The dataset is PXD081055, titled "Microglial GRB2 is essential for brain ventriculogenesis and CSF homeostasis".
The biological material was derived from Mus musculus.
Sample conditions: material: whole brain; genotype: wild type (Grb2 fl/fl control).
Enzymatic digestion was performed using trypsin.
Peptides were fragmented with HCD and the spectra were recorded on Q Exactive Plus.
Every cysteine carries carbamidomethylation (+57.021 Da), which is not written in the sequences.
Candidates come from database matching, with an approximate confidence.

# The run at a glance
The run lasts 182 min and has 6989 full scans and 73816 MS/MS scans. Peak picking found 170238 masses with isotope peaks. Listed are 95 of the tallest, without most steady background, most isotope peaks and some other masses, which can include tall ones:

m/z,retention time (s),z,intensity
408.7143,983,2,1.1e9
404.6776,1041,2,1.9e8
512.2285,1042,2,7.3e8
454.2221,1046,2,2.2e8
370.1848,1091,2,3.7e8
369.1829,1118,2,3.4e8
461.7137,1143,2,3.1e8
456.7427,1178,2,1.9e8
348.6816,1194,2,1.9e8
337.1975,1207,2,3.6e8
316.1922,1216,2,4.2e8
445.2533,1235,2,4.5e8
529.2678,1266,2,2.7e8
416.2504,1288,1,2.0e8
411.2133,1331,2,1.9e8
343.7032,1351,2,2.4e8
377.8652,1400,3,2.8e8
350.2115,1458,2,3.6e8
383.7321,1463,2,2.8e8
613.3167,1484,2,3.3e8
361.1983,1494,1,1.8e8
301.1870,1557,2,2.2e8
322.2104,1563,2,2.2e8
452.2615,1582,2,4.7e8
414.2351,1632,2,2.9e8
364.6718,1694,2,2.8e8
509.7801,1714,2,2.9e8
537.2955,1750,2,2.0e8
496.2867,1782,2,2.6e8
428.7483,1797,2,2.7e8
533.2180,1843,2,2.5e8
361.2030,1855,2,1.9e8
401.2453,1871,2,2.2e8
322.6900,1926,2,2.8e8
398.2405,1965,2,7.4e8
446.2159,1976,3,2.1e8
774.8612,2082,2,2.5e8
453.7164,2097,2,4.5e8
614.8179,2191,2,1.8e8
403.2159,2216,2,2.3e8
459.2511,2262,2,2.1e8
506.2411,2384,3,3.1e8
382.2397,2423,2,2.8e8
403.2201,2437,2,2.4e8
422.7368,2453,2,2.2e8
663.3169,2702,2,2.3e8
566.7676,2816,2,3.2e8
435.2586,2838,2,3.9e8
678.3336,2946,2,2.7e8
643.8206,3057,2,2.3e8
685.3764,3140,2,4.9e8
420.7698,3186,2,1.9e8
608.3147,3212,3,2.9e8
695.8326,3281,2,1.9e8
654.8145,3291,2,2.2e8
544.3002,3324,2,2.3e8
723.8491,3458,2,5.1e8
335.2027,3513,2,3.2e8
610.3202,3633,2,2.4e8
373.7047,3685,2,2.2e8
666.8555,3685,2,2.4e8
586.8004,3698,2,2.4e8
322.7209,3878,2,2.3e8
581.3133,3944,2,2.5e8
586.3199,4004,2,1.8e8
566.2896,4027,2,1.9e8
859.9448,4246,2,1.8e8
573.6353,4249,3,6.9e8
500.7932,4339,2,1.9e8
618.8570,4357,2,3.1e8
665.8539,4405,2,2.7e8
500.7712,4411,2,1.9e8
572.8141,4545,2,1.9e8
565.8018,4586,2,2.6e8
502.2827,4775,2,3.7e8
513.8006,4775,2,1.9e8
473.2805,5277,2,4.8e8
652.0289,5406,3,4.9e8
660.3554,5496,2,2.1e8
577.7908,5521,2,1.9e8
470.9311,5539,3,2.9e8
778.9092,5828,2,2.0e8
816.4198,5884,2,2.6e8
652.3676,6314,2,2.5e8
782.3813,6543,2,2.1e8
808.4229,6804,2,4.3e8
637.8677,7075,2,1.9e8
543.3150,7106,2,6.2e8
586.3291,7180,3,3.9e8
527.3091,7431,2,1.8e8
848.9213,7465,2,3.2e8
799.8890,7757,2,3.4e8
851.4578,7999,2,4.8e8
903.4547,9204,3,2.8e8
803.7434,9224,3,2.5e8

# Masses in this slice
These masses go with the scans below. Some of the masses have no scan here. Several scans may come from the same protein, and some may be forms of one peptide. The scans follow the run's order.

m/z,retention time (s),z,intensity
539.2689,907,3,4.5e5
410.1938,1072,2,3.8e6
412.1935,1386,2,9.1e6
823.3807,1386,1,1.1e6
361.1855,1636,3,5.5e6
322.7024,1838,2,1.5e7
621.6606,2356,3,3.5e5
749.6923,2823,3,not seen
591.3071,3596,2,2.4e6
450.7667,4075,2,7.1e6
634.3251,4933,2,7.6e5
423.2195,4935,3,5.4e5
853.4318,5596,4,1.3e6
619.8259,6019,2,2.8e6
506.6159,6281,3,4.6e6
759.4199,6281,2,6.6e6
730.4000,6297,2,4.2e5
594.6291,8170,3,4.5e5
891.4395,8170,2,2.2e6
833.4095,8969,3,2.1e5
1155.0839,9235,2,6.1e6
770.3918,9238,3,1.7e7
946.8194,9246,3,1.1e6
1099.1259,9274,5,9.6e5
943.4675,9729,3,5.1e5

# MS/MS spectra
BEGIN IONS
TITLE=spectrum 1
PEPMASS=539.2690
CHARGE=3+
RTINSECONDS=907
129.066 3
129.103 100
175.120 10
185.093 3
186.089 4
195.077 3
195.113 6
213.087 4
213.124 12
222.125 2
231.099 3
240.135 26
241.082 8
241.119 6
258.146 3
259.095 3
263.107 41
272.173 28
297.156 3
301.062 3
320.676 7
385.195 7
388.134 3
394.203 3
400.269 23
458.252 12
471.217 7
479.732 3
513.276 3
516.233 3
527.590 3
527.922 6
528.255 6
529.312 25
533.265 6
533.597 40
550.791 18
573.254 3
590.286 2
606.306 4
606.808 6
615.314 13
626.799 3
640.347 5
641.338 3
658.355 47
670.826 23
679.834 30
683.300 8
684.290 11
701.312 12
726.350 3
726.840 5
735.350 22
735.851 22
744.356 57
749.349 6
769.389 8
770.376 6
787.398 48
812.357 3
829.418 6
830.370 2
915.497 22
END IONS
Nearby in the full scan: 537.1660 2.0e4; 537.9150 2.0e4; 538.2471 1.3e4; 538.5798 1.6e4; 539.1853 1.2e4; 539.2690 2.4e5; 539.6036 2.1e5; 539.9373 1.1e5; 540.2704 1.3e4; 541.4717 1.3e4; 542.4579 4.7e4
Top hit: KEEEGQKEEEKPR, 0.99
Source protein: PC4 and SFRS1-interacting protein (Psip1, Q99JF8)
Peak assignments: 175.120 y1 +R | 272.173 y2 +P | 400.269 y3 +K | 529.312 y4 +E | 658.355 y5 +E | 787.398 y6 +E | 394.203 y6++ | 915.497 y7 +K | 458.252 y7++ | 550.791 y9++ +GQ | 615.314 y10++ +E | 679.834 y11++ +E | 744.356 y12++ +E | 258.146 b2 +KE | 516.233 b4 +EE | 573.254 b5 +G | 701.312 b6 +Q | 479.732 b8++ +KE | 640.347 y5-H2O | 320.676 y5-H2O++ | 769.389 y6-H2O | 770.376 y6-NH3 | 385.195 y6-H2O++ | 513.276 y8-H2O++ | 606.306 y10-H2O++ | 670.826 y11-H2O++ | 735.350 y12-H2O++ | 240.135 b2-H2O | 241.119 b2-NH3 | 185.093 b3-H2O++ | 683.300 b6-H2O | 684.290 b6-NH3 | 471.217 b8-NH3++ | 533.265 p-H2O+++ | 533.597 p-NH3+++ | 186.089 GQ internal | 231.099 EE-CO internal | 241.082 EE-H2O internal | 259.095 EE internal | 388.134 EEE internal | 735.851 y12-H2O++ isotope

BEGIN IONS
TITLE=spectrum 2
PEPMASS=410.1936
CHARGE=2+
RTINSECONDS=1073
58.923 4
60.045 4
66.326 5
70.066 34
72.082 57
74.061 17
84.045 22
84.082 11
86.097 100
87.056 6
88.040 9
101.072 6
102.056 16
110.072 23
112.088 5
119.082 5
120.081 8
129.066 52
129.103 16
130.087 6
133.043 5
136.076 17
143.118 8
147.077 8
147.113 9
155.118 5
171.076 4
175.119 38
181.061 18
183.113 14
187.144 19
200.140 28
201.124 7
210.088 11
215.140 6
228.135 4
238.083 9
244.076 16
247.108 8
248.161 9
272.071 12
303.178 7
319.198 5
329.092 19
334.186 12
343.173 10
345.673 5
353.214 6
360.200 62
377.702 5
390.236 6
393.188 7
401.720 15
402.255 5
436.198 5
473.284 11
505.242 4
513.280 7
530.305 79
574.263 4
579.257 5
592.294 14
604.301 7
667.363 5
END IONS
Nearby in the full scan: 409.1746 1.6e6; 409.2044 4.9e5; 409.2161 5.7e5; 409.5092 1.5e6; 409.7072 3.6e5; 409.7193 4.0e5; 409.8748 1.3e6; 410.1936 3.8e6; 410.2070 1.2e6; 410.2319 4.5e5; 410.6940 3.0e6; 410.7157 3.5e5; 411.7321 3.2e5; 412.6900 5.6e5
Top hit: ECGLGQR, 0.99
Source protein: SH3-containing GRB2-like protein 3-interacting protein 1 (Sgip1, Q8VD37)
Peak assignments: 175.119 y1 +R | 303.178 y2 +Q | 360.200 y3 +G | 473.284 y4 +L | 530.305 y5 +G | 345.673 y6++ +C | 343.173 y3-NH3 | 513.280 y5-NH3 | 272.071 b2-H2O | 329.092 b3-H2O | 102.056 a1 | 228.135 GLG internal | 84.045 imm(E-H2O) | 86.097 imm(L/I) | 101.072 imm(Q) | 112.088 imm(R-NH3) | 133.043 imm(C(cam))

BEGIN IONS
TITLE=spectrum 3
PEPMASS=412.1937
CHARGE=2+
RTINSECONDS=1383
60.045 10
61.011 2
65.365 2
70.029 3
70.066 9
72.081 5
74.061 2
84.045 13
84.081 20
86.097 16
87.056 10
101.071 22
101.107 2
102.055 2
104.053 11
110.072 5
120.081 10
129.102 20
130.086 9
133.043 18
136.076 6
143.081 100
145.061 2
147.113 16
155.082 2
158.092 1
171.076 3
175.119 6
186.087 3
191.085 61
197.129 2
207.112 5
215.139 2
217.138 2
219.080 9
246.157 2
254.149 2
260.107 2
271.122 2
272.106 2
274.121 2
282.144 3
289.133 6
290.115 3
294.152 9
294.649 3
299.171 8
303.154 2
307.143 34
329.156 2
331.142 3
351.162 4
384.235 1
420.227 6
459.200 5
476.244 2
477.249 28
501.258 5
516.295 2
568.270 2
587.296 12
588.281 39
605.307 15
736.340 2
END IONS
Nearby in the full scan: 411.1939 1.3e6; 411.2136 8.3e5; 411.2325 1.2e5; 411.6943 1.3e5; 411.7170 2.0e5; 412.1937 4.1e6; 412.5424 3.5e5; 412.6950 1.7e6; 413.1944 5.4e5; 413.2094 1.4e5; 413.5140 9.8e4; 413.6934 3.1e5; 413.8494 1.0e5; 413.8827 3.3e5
Top hit: SMQGLCK, 0.99
Source protein: Solute carrier family 25 member 3 (Slc25a3, Q8VEM8)
Peak assignments: 147.113 y1 +K | 307.143 y2 +C | 420.227 y3 +L | 477.249 y4 +G | 605.307 y5 +Q | 303.154 y5++ | 219.080 b2 +SM | 129.102 y1-H2O | 130.086 y1-NH3 | 289.133 y2-H2O | 290.115 y2-NH3 | 588.281 y5-NH3 | 60.045 a1 | 191.085 a2 | 158.092 QG-CO internal | 186.087 QG internal | 260.107 MQ internal | 274.121 LC internal | 299.171 QGL internal | 331.142 GLC internal | 459.200 QGLC internal | 84.045 imm(Q-NH3) | 84.081 imm(K-NH3) | 86.097 imm(L/I) | 101.071 imm(Q) | 101.107 imm(K) | 104.053 imm(M) | 133.043 imm(C(cam))

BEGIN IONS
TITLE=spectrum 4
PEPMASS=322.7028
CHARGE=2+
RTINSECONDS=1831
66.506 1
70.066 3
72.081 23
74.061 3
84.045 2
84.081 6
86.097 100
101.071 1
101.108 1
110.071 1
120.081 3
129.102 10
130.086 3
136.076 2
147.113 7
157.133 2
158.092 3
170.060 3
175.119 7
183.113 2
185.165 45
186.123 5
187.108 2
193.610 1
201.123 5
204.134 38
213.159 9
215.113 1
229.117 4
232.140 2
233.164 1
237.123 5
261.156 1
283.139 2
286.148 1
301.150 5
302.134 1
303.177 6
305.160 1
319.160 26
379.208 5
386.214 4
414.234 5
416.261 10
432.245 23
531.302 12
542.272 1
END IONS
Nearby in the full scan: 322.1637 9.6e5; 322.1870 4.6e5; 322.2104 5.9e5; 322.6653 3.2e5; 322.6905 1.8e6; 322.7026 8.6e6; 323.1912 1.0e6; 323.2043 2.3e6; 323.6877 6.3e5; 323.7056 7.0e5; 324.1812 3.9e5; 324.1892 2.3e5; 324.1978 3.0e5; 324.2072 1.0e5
Top hit: no confident match

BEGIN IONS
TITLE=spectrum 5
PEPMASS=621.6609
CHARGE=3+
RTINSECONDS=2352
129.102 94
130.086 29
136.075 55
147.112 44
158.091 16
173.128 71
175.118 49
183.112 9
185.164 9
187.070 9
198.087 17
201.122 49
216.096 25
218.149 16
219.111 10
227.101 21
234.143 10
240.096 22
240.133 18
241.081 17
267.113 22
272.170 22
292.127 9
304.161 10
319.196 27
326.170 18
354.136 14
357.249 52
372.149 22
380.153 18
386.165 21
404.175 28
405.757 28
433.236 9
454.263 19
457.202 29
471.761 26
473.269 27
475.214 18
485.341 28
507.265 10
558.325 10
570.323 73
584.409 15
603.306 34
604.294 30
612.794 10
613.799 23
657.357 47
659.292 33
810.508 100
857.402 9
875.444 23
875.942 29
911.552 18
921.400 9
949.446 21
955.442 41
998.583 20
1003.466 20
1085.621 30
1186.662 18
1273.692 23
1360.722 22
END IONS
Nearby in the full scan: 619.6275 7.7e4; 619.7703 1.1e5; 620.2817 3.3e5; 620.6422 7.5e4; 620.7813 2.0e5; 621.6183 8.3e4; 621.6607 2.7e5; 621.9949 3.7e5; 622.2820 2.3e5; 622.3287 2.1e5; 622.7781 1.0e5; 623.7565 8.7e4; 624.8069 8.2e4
Top hit: ISGSSASSTSSTPEVKPLK, 0.99
Source protein: Arf-GAP domain and FG repeat-containing protein 1 (Agfg1, Q8K2K6)
Peak assignments: 147.112 y1 +K | 357.249 y3 +PL | 485.341 y4 +K | 584.409 y5 +V | 810.508 y7 +PE | 405.757 y7++ | 911.552 y8 +T | 998.583 y9 +S | 1085.621 y10 +S | 1186.662 y11 +T | 1273.692 y12 +S | 1360.722 y13 +S | 875.444 y18++ | 201.122 b2 +IS | 129.102 y1-H2O | 130.086 y1-NH3 | 183.112 b2-H2O | 240.133 b3-H2O | 659.292 b8-H2O | 173.128 a2 | 326.170 PEV internal | 454.263 PEVK internal | 875.942 y18++ isotope

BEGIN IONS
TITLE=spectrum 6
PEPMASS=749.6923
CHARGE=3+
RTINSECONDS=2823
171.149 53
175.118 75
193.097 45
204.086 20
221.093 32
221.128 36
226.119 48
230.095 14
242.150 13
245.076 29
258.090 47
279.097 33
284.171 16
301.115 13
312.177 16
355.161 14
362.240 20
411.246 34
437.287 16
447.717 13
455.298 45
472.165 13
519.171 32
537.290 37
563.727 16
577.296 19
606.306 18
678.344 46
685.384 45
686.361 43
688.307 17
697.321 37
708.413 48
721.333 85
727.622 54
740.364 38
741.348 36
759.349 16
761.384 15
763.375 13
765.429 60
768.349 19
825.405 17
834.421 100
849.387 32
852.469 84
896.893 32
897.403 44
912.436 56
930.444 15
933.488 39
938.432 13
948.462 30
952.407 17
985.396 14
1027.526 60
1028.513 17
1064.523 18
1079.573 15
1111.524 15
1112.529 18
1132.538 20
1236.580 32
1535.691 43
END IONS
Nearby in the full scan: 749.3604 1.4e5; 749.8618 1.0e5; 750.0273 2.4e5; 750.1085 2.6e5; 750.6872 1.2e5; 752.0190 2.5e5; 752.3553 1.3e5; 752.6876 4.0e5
Top hit: VVKQPCPSDGDMVIDEDKSK, 0.90
Source protein: PC4 and SFRS1-interacting protein (Psip1, Q99JF8)
Peak assignments: 362.240 y3 +KSK | 606.306 y5 +ED | 721.333 y6 +D | 834.421 y7 +I | 933.488 y8 +V | 1064.523 y9 +M | 1236.580 y11 +GD | 1535.691 y14 +PSD | 768.349 y14++ | 896.893 y16++ +PC | 455.298 b4 | 759.349 y14-H2O++ | 952.407 y17-NH3++ | 437.287 b4-H2O | 171.149 a2 | 472.165 PSDGD internal

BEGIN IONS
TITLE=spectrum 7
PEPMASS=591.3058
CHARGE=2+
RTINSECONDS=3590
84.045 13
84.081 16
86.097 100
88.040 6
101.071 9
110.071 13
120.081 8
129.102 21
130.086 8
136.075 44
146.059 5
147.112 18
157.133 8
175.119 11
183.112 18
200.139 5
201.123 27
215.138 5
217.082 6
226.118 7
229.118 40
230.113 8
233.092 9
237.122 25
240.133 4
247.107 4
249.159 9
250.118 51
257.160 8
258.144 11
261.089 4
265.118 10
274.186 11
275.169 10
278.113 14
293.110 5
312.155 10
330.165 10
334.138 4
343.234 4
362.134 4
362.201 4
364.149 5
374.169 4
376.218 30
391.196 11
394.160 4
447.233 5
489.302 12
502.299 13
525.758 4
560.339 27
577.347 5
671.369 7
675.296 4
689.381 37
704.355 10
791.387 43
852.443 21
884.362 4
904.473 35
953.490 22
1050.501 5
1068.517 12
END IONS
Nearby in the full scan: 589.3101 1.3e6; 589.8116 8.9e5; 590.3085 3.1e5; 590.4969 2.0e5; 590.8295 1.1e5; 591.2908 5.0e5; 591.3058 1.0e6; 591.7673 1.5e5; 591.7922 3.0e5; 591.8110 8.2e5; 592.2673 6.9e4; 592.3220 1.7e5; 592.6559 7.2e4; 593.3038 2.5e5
Top hit: LDTYEALTQK, 0.99
Source protein: Transferrin receptor protein 1 (Tfrc, Q62351)
Peak assignments: 147.112 y1 +K | 275.169 y2 +Q | 376.218 y3 +T | 489.302 y4 +L | 560.339 y5 +A | 689.381 y6 +E | 852.443 y7 +Y | 953.490 y8 +T | 1068.517 y9 +D | 229.118 b2 +LD | 330.165 b3 +T | 129.102 y1-H2O | 130.086 y1-NH3 | 257.160 y2-H2O | 258.144 y2-NH3 | 671.369 y6-H2O | 1050.501 y9-H2O | 525.758 y9-H2O++ | 312.155 b3-H2O | 675.296 b6-H2O | 201.123 a2 | 215.138 LT internal | 217.082 DT internal | 230.113 TQ internal | 237.122 TY-CO internal | 247.107 TY-H2O internal | 265.118 TY internal | 293.110 YE internal | 364.149 YEA internal | 394.160 TYE internal | 84.045 imm(E-H2O) | 84.081 imm(K-NH3) | 86.097 imm(L/I) | 88.040 imm(D) | 101.071 imm(Q) | 136.075 imm(Y)
Probably mixed in: NYLSSDVEVR/2 at m/z 591.29, with 175.119 y1 | 274.186 y2 | 278.113 b2 | 391.196 b3 | 502.299 y4 | 704.355 y6 | 791.387 y7 | 904.473 y8

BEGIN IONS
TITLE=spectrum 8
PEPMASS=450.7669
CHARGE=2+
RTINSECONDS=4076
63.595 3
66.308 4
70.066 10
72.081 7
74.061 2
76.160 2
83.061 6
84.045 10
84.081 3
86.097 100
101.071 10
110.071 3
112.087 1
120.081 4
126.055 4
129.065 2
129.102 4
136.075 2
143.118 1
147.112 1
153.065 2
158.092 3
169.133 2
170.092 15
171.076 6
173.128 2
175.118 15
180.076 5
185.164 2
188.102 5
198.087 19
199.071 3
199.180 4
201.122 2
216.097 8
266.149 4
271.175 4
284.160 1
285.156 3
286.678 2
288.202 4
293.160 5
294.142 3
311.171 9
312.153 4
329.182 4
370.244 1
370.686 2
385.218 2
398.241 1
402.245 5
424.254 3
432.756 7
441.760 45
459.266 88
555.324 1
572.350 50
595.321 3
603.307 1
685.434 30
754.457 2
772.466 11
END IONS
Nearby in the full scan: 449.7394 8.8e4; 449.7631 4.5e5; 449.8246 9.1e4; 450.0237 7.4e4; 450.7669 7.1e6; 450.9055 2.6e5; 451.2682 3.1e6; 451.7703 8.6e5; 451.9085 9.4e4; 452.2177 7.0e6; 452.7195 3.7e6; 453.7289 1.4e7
Top hit: QSLLGNIR, 0.99
Source protein: ATP synthase F(1) complex subunit alpha, mitochondrial (Atp5f1a, Q03265)
Peak assignments: 175.118 y1 +R | 288.202 y2 +I | 402.245 y3 +N | 459.266 y4 +G | 572.350 y5 +L | 286.678 y5++ | 685.434 y6 +L | 772.466 y7 +S | 216.097 b2 +QS | 329.182 b3 +L | 158.092 y1-NH3 | 271.175 y2-NH3 | 385.218 y3-NH3 | 555.324 y5-NH3 | 754.457 y7-H2O | 198.087 b2-H2O | 199.071 b2-NH3 | 311.171 b3-H2O | 312.153 b3-NH3 | 424.254 b4-H2O | 595.321 b6-H2O | 101.071 a1 | 188.102 a2 | 441.760 p-H2O++ | 173.128 SL-CO internal | 201.122 SL internal | 285.156 LGN internal | 398.241 LLGN internal | 84.045 imm(Q-NH3) | 86.097 imm(L/I) | 112.087 imm(R-NH3)

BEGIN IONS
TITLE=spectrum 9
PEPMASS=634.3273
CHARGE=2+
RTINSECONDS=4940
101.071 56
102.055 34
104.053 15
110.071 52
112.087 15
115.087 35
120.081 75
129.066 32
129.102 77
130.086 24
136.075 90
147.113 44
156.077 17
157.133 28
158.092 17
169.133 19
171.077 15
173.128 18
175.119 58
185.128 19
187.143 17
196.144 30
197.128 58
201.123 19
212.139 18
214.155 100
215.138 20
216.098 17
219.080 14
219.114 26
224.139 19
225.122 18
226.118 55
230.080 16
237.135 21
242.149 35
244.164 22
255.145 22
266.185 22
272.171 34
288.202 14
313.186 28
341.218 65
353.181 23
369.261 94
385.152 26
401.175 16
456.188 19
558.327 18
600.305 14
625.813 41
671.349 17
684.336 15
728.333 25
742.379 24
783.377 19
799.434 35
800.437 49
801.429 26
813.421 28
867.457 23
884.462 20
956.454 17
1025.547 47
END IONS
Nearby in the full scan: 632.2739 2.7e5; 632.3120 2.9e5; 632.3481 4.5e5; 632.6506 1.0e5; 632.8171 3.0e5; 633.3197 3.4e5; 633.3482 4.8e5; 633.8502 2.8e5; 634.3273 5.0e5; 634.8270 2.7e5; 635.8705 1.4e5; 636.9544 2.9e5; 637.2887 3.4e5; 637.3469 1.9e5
Top hit: REDSFTFIPR, 0.90
Source protein: Guanylate cyclase soluble subunit alpha-2 (Gucy1a2, F8VQK3)
Peak assignments: 175.119 y1 +R | 272.171 y2 +P | 867.457 y7 | 401.175 b3 +RED | 158.092 y1-NH3 | 255.145 y2-NH3 | 625.813 p-NH3++ | 102.055 imm(E) | 112.087 imm(R-NH3) | 120.081 imm(F)

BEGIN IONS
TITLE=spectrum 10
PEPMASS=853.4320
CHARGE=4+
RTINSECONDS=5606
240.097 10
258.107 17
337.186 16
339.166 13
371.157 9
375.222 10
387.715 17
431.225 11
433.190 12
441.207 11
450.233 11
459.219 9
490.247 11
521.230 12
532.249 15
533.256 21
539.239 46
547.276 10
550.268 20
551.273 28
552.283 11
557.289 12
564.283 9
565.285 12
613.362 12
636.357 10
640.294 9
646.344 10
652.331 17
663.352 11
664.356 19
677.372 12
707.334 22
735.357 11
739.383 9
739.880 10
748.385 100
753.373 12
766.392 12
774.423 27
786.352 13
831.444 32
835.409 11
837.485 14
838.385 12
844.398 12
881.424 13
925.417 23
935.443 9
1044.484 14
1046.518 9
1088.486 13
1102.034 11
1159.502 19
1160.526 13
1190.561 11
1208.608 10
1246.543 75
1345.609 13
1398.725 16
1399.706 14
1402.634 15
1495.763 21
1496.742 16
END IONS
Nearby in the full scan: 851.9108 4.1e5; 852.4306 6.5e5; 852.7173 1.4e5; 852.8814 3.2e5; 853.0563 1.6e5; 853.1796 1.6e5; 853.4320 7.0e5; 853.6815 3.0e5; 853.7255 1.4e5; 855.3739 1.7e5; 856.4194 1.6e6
Top hit: EQVVTPPAASDIPADSPAPAPPGPTGSAGPPGPPGPR as its M+1 isotope, 0.90
Source protein: SH3-containing GRB2-like protein 3-interacting protein 1 (Sgip1, Q8VD37)
Peak assignments: 677.372 y7 | 774.423 y8 +P | 387.715 y8++ | 831.444 y9 +G | 1398.725 y16 | 1495.763 y17 +P | 748.385 y17++ | 258.107 b2 +EQ | 557.289 b5 +VVT | 1208.608 b12 | 565.285 y13-H2O++ | 739.383 y17-H2O++ | 739.880 y17-NH3++ | 240.097 b2-H2O | 339.166 b3-H2O | 337.186 PPAA internal | 371.157 PADS internal | 450.233 PPGPT internal

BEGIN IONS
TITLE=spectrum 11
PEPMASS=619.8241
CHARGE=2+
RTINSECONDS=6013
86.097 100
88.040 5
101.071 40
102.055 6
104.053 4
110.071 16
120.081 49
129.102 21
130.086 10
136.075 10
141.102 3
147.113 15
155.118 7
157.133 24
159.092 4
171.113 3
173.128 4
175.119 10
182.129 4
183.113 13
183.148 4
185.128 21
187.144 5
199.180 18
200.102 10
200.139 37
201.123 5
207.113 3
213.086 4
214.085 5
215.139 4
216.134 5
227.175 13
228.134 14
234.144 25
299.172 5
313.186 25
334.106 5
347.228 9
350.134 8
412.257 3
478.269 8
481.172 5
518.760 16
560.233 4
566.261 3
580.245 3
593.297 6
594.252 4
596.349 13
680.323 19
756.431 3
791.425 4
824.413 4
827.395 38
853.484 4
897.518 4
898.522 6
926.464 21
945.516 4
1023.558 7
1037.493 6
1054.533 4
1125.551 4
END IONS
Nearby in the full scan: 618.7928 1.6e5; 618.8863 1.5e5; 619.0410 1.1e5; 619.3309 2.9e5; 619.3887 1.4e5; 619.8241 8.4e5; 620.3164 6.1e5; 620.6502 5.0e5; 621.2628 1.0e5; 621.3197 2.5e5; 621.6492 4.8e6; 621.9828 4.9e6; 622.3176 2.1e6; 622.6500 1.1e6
Top hit: LAQVFSDMISK, 0.99
Source protein: Transferrin receptor protein 1 (Tfrc, Q62351)
Peak assignments: 147.113 y1 +K | 234.144 y2 +S | 347.228 y3 +I | 478.269 y4 +M | 593.297 y5 +D | 680.323 y6 +S | 827.395 y7 +F | 926.464 y8 +V | 1125.551 y10 +AQ | 185.128 b2 +LA | 313.186 b3 +Q | 412.257 b4 +V | 129.102 y1-H2O | 130.086 y1-NH3 | 216.134 y2-H2O | 1037.493 y9-NH3 | 518.760 y9-H2O++ | 157.133 a2 | 173.128 IS-CO internal | 183.113 IS-H2O internal | 200.102 AQ internal | 200.139 QV-CO internal | 201.123 IS internal | 228.134 QV internal | 299.172 AQV internal | 334.106 SDM internal | 350.134 FSD internal | 481.172 FSDM internal | 86.097 imm(L/I) | 88.040 imm(D) | 101.071 imm(Q) | 104.053 imm(M) | 120.081 imm(F)

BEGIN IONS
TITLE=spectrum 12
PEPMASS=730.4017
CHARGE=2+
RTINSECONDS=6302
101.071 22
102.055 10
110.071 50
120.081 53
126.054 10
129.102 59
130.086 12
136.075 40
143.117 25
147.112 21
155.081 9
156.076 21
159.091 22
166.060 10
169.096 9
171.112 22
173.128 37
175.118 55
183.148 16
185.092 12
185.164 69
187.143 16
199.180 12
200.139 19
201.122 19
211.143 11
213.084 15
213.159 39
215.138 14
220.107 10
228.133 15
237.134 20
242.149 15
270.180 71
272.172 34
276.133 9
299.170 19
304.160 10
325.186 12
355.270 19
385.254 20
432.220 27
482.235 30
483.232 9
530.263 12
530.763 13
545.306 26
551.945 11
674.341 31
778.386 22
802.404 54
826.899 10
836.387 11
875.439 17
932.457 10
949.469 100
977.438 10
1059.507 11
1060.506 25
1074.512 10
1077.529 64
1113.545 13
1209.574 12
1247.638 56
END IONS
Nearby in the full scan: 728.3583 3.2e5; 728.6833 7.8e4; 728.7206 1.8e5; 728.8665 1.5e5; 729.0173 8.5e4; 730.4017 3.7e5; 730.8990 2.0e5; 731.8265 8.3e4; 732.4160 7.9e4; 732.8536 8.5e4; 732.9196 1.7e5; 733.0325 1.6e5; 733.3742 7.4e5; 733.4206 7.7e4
Top hit: VLGLQFQEIQER, 0.99
Source protein: Guanylate cyclase soluble subunit alpha-2 (Gucy1a2, F8VQK3)
Peak assignments: 175.118 y1 +R | 304.160 y2 +E | 432.220 y3 +Q | 545.306 y4 +I | 674.341 y5 +E | 802.404 y6 +Q | 949.469 y7 +F | 1077.529 y8 +Q | 1247.638 y10 +GL | 213.159 b2 +VL | 270.180 b3 +G | 932.457 y7-NH3 | 1059.507 y8-H2O | 1060.506 y8-NH3 | 530.263 y8-H2O++ | 530.763 y8-NH3++ | 185.164 a2 | 143.117 LG-CO internal | 171.112 LG internal | 242.149 LQ internal | 276.133 QF internal | 299.170 GLQ internal | 101.071 imm(Q) | 102.055 imm(E) | 120.081 imm(F)

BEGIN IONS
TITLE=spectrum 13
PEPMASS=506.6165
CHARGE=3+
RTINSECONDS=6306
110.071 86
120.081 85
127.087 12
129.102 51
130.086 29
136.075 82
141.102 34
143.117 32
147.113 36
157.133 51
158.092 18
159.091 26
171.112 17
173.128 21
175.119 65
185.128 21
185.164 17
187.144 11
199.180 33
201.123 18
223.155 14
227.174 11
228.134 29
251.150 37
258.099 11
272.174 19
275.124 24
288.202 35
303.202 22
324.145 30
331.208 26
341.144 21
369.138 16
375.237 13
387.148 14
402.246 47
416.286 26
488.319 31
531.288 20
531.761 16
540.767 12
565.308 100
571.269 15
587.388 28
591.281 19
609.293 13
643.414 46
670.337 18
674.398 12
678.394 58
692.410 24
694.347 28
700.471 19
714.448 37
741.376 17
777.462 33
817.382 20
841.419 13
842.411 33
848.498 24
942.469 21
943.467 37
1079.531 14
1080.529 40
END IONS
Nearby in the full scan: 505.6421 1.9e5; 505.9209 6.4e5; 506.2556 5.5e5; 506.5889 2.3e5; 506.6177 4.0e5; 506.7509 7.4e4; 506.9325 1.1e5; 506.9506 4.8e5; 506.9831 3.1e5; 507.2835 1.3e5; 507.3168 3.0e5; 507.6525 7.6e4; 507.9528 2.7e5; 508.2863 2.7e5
Top hit: AIEEQVAVIYAGVR, 0.99
Source protein: ATP synthase F(1) complex subunit alpha, mitochondrial (Atp5f1a, Q03265)
Peak assignments: 175.119 y1 +R | 331.208 y3 +GV | 402.246 y4 +A | 565.308 y5 +Y | 678.394 y6 +I | 777.462 y7 +V | 848.498 y8 +A | 185.128 b2 +AI | 571.269 b5 +EEQ | 670.337 b6 +V | 741.376 b7 +A | 158.092 y1-NH3 | 157.133 a2 | 228.134 AGV internal | 369.138 EEQ-H2O internal | 387.148 EEQ internal | 136.075 imm(Y)

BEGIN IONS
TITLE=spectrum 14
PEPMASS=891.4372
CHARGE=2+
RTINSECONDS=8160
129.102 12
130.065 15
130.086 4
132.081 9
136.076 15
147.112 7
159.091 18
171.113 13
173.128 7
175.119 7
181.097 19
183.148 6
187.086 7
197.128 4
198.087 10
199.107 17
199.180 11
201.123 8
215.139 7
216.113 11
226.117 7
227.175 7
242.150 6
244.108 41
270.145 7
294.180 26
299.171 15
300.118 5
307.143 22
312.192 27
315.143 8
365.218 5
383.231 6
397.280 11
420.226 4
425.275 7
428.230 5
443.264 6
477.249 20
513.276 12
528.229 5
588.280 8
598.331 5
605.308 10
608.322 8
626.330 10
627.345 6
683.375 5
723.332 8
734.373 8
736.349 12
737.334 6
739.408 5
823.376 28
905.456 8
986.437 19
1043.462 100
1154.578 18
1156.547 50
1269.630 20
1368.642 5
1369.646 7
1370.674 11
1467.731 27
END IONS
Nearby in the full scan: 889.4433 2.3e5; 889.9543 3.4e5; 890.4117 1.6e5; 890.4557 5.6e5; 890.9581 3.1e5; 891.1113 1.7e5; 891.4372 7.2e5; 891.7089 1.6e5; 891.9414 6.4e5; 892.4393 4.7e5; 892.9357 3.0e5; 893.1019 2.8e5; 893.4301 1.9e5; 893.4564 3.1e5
Relative to scan 3, this peptide measures about 958.49 Da heavier. Recurring here: scan 3's y1, y2, y3, y4 and y5.
Top hit: GWAPTLIGYSMQGLCK, 0.99
Source protein: Solute carrier family 25 member 3 (Slc25a3, Q8VEM8)
Peak assignments: 147.112 y1 +K | 307.143 y2 +C | 420.226 y3 +L | 477.249 y4 +G | 605.308 y5 +Q | 736.349 y6 +M | 823.376 y7 +S | 986.437 y8 +Y | 1043.462 y9 +G | 1156.547 y10 +I | 1269.630 y11 +L | 1370.674 y12 +T | 1467.731 y13 +P | 734.373 y13++ | 244.108 b2 +GW | 315.143 b3 +A | 626.330 b6 +PTL | 739.408 b7 +I | 129.102 y1-H2O | 130.086 y1-NH3 | 588.280 y5-NH3 | 608.322 b6-H2O | 216.113 a2 | 598.331 a6 | 171.113 IG internal | 181.097 PT-H2O internal | 197.128 TL-H2O internal | 199.107 PT internal | 199.180 LI-CO internal | 215.139 TL internal | 227.175 LI internal | 270.145 APT internal | 294.180 PTL-H2O internal | 299.171 QGL internal | 312.192 PTL internal | 425.275 PTLI internal | 136.076 imm(Y) | 159.091 imm(W)

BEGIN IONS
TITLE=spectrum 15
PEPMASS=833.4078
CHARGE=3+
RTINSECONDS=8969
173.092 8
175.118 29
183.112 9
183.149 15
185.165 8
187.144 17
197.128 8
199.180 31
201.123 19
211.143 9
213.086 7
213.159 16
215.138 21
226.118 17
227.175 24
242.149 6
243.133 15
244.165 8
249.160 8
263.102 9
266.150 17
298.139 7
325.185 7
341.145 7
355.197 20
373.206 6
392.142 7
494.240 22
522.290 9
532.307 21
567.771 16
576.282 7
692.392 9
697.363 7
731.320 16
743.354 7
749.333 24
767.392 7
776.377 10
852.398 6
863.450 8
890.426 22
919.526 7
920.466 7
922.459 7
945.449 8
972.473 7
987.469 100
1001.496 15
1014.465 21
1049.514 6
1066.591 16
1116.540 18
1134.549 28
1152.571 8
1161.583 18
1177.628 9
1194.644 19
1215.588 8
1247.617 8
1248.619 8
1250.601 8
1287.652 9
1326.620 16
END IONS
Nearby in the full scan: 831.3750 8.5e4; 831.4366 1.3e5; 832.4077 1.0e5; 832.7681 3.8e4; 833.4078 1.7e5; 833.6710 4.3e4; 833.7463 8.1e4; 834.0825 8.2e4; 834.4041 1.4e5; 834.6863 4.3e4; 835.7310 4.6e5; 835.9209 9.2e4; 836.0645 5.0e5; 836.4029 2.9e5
Top hit: GVGM[Oxidation]GMTVPVSFALFPNEDGSLQK as its M+1 isotope, 0.45 or GVGMGM[Oxidation]TVPVSFALFPNEDGSLQK as its M+1 isotope, 0.45
Source protein: Heme-binding protein 1 (Hebp1, Q9R257)
Peak assignments (top candidate): 532.307 y5 | 776.377 y7 +ED | 890.426 y8 +N | 987.469 y9 +P | 494.240 y9++ | 1134.549 y10 +F | 567.771 y10++ | 1247.617 y11 +L | 749.333 b8 | 945.449 b10 +PV | 1250.601 b13 +SFA | 1116.540 y10-H2O | 731.320 b8-H2O | 1014.465 b11-H2O | 341.145 PNE internal | 1248.619 y11 isotope

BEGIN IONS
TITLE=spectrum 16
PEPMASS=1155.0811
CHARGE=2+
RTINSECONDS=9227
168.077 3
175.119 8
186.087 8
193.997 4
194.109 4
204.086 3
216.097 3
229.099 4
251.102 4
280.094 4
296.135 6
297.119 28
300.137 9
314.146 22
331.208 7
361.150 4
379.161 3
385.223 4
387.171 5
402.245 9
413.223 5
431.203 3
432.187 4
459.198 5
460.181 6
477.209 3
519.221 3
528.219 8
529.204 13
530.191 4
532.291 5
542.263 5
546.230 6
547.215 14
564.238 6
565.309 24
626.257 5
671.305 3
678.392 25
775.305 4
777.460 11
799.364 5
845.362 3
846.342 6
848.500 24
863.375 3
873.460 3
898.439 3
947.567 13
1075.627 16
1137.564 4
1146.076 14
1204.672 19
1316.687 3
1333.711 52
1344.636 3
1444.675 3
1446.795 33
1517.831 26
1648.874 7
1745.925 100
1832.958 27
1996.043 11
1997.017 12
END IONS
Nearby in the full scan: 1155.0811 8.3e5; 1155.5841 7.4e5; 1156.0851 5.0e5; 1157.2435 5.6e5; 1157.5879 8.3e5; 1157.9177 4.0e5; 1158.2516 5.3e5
Against scan 13, the neutral mass is about 791.32 Da heavier. The peaks in common include that scan's y1, y3, y4, y5, y6, y7 and y8.
Top hit: QGQYSPMAIEEQVAVIYAGVR, 0.99
Source protein: ATP synthase F(1) complex subunit alpha, mitochondrial (Atp5f1a, Q03265)
Peak assignments: 175.119 y1 +R | 331.208 y3 +GV | 402.245 y4 +A | 565.309 y5 +Y | 678.392 y6 +I | 777.460 y7 +V | 848.500 y8 +A | 947.567 y9 +V | 1075.627 y10 +Q | 1204.672 y11 +E | 1333.711 y12 +E | 1446.795 y13 +I | 1517.831 y14 +A | 1648.874 y15 +M | 1745.925 y16 +P | 873.460 y16++ | 1832.958 y17 +S | 186.087 b2 +QG | 314.146 b3 +Q | 477.209 b4 +Y | 564.238 b5 +S | 863.375 b8 +PMA | 385.223 y4-NH3 | 1316.687 y12-NH3 | 168.077 b2-H2O | 296.135 b3-H2O | 297.119 b3-NH3 | 459.198 b4-H2O | 460.181 b4-NH3 | 546.230 b5-H2O | 547.215 b5-NH3 | 775.305 b7-NH3 | 845.362 b8-H2O | 846.342 b8-NH3 | 1146.076 p-H2O++ | 229.099 PM internal | 251.102 YS internal | 300.137 PMA internal | 361.150 QYS-H2O internal | 379.161 QYS internal | 387.171 SPMA internal | 413.223 PMAI internal | 542.263 PMAIE internal | 671.305 PMAIEE internal

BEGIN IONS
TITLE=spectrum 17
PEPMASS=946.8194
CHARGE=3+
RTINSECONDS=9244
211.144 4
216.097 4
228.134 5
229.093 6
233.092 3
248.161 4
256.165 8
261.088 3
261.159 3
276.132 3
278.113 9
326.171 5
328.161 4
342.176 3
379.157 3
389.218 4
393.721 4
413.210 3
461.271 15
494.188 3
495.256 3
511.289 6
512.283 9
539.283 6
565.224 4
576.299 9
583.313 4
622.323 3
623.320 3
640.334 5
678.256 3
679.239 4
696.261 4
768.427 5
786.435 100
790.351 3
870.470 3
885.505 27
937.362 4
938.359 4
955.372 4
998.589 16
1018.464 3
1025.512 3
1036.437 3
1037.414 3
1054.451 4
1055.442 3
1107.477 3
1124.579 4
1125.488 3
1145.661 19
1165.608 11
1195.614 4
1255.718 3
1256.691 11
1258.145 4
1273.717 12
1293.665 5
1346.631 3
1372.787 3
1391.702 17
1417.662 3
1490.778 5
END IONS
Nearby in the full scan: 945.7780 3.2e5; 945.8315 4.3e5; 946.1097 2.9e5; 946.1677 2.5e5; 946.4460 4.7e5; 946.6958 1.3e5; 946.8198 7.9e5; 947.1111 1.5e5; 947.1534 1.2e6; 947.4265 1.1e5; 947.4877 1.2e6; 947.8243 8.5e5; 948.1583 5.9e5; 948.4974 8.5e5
Top hit: YNTDAMSTAVALNNVQFLVPIDGGVTK, 0.99
Source protein: SH3-containing GRB2-like protein 3-interacting protein 1 (Sgip1, Q8VD37)
Peak assignments: 248.161 y2 +TK | 461.271 y5 +GGV | 576.299 y6 +D | 786.435 y8 +PI | 393.721 y8++ | 885.505 y9 +V | 998.589 y10 +L | 1145.661 y11 +F | 1273.717 y12 +Q | 1372.787 y13 +V | 278.113 b2 +YN | 379.157 b3 +T | 494.188 b4 +D | 565.224 b5 +A | 696.261 b6 +M | 1054.451 b10 | 1125.488 b11 +A | 768.427 y8-H2O | 1256.691 y12-NH3 | 261.088 b2-NH3 | 678.256 b6-H2O | 679.239 b6-NH3 | 938.359 b9-NH3 | 1036.437 b10-H2O | 1107.477 b11-H2O | 211.144 PI internal | 216.097 NT internal | 228.134 LN internal | 229.093 NN internal | 261.159 FL internal | 276.132 QF internal | 326.171 PID internal | 328.161 NNV internal | 342.176 LNN internal | 389.218 QFL internal | 539.283 PIDGGV internal

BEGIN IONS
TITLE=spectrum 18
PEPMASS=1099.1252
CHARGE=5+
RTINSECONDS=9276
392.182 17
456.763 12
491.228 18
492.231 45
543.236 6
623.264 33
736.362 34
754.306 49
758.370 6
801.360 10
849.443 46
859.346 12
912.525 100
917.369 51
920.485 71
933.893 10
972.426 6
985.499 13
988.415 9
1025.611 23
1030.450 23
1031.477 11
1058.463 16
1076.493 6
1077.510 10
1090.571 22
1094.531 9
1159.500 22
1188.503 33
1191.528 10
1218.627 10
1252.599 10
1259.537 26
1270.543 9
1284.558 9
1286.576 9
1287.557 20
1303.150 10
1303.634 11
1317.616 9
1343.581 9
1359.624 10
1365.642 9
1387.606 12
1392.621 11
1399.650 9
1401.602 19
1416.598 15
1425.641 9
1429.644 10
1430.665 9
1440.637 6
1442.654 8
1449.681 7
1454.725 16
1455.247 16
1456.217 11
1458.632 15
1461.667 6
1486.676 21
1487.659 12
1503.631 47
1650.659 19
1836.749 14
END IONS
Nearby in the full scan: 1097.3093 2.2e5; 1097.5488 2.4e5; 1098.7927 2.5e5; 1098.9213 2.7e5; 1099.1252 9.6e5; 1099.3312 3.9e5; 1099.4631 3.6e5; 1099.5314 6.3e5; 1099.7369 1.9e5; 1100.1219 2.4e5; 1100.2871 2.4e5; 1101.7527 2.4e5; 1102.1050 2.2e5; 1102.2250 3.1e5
Top hit: unknown

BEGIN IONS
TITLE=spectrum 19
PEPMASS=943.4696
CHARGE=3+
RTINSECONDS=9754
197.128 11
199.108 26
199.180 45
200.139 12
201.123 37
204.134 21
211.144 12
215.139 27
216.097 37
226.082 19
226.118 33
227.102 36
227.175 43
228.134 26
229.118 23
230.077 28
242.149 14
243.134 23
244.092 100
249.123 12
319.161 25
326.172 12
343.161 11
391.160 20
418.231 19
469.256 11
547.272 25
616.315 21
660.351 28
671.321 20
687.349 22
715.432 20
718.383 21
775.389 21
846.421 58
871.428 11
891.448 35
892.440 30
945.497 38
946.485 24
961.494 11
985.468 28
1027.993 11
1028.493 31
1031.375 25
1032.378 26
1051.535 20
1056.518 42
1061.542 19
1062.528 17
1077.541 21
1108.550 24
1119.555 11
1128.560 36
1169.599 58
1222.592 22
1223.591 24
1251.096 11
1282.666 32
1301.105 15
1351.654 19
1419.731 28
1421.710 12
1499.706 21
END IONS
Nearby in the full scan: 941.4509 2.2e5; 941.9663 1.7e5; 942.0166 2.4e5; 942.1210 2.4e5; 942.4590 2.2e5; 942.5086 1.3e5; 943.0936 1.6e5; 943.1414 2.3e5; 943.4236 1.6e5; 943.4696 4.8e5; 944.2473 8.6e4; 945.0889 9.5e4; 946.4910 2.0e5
Top hit: LLTNMTVTN[Deamidated]EYQHILANSISDFFR, 0.70 or LLTNMTVTNEYQ[Deamidated]HILANSISDFFR, 0.15 or LLTN[Deamidated]MTVTNEYQHILANSISDFFR, 0.10
Source protein: Armadillo repeat-containing X-linked protein 3 (Armcx3, Q8BHS6)
Peak assignments (top candidate): 469.256 y3 +FFR | 671.321 y5 +SD | 871.428 y7 +SI | 985.468 y8 +N | 1056.518 y9 +A | 1169.599 y10 +L | 1282.666 y11 +I | 1419.731 y12 +H | 1028.493 y17++ | 1128.560 y19++ +TV | 1251.096 y21++ +NM | 227.175 b2 +LL | 1119.555 y19-H2O++ | 199.180 a2

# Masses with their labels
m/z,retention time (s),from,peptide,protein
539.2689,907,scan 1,KEEEGQKEEEKPR,Psip1
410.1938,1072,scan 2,ECGLGQR,Sgip1
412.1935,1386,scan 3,SMQGLCK,Slc25a3
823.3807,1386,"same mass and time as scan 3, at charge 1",SMQGLCK,Slc25a3
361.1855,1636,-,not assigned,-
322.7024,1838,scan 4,not assigned,-
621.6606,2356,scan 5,ISGSSASSTSSTPEVKPLK,Agfg1
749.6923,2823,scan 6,VVKQPCPSDGDMVIDEDKSK,Psip1
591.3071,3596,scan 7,LDTYEALTQK,Tfrc
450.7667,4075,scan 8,QSLLGNIR,Atp5f1a
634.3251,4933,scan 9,REDSFTFIPR,Gucy1a2
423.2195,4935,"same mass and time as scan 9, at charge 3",REDSFTFIPR,Gucy1a2
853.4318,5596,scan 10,EQVVTPPAASDIPADSPAPAPPGPTGSAGPPGPPGPR as its M+1 isotope,Sgip1
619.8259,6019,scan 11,LAQVFSDMISK,Tfrc
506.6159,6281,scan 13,AIEEQVAVIYAGVR,Atp5f1a
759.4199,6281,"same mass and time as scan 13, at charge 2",AIEEQVAVIYAGVR,Atp5f1a
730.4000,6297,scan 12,VLGLQFQEIQER,Gucy1a2
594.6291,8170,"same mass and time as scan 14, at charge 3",GWAPTLIGYSMQGLCK,Slc25a3
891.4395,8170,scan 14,GWAPTLIGYSMQGLCK,Slc25a3
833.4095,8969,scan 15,GVGM[Oxidation]GMTVPVSFALFPNEDGSLQK as its M+1 isotope (site uncertain),Hebp1
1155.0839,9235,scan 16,QGQYSPMAIEEQVAVIYAGVR,Atp5f1a
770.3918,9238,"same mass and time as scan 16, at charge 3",QGQYSPMAIEEQVAVIYAGVR,Atp5f1a
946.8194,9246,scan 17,YNTDAMSTAVALNNVQFLVPIDGGVTK,Sgip1
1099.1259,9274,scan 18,not assigned,-
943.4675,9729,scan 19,LLTNMTVTN[Deamidated]EYQHILANSISDFFR (site uncertain),Armcx3

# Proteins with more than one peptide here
- Scans 1 and 6: 2 peptides of PC4 and SFRS1-interacting protein (Psip1, Q99JF8). These scans cover residues 198-217 and 232-244 of its 528 residues.
- Scans 2, 10 and 17: 3 peptides of SH3-containing GRB2-like protein 3-interacting protein 1 (Sgip1, Q8VD37). These scans cover residues 331-367, 401-407 and 687-713 of its 806 residues.
- Scans 3 and 14: 2 peptides of Solute carrier family 25 member 3 (Slc25a3, Q8VEM8). These scans cover residues 117-132 of its 357 residues.
- Scans 7 and 11: 2 peptides of Transferrin receptor protein 1 (Tfrc, Q62351). These scans cover residues 432-442 and 573-582 of its 763 residues.
- Scans 8, 13 and 16: 3 peptides of ATP synthase F(1) complex subunit alpha, mitochondrial (Atp5f1a, Q03265). These scans cover residues 473-493 and 520-527 of its 553 residues.
- Scans 9 and 12: 2 peptides of Guanylate cyclase soluble subunit alpha-2 (Gucy1a2, F8VQK3). These scans cover residues 159-170 and 666-675 of its 730 residues.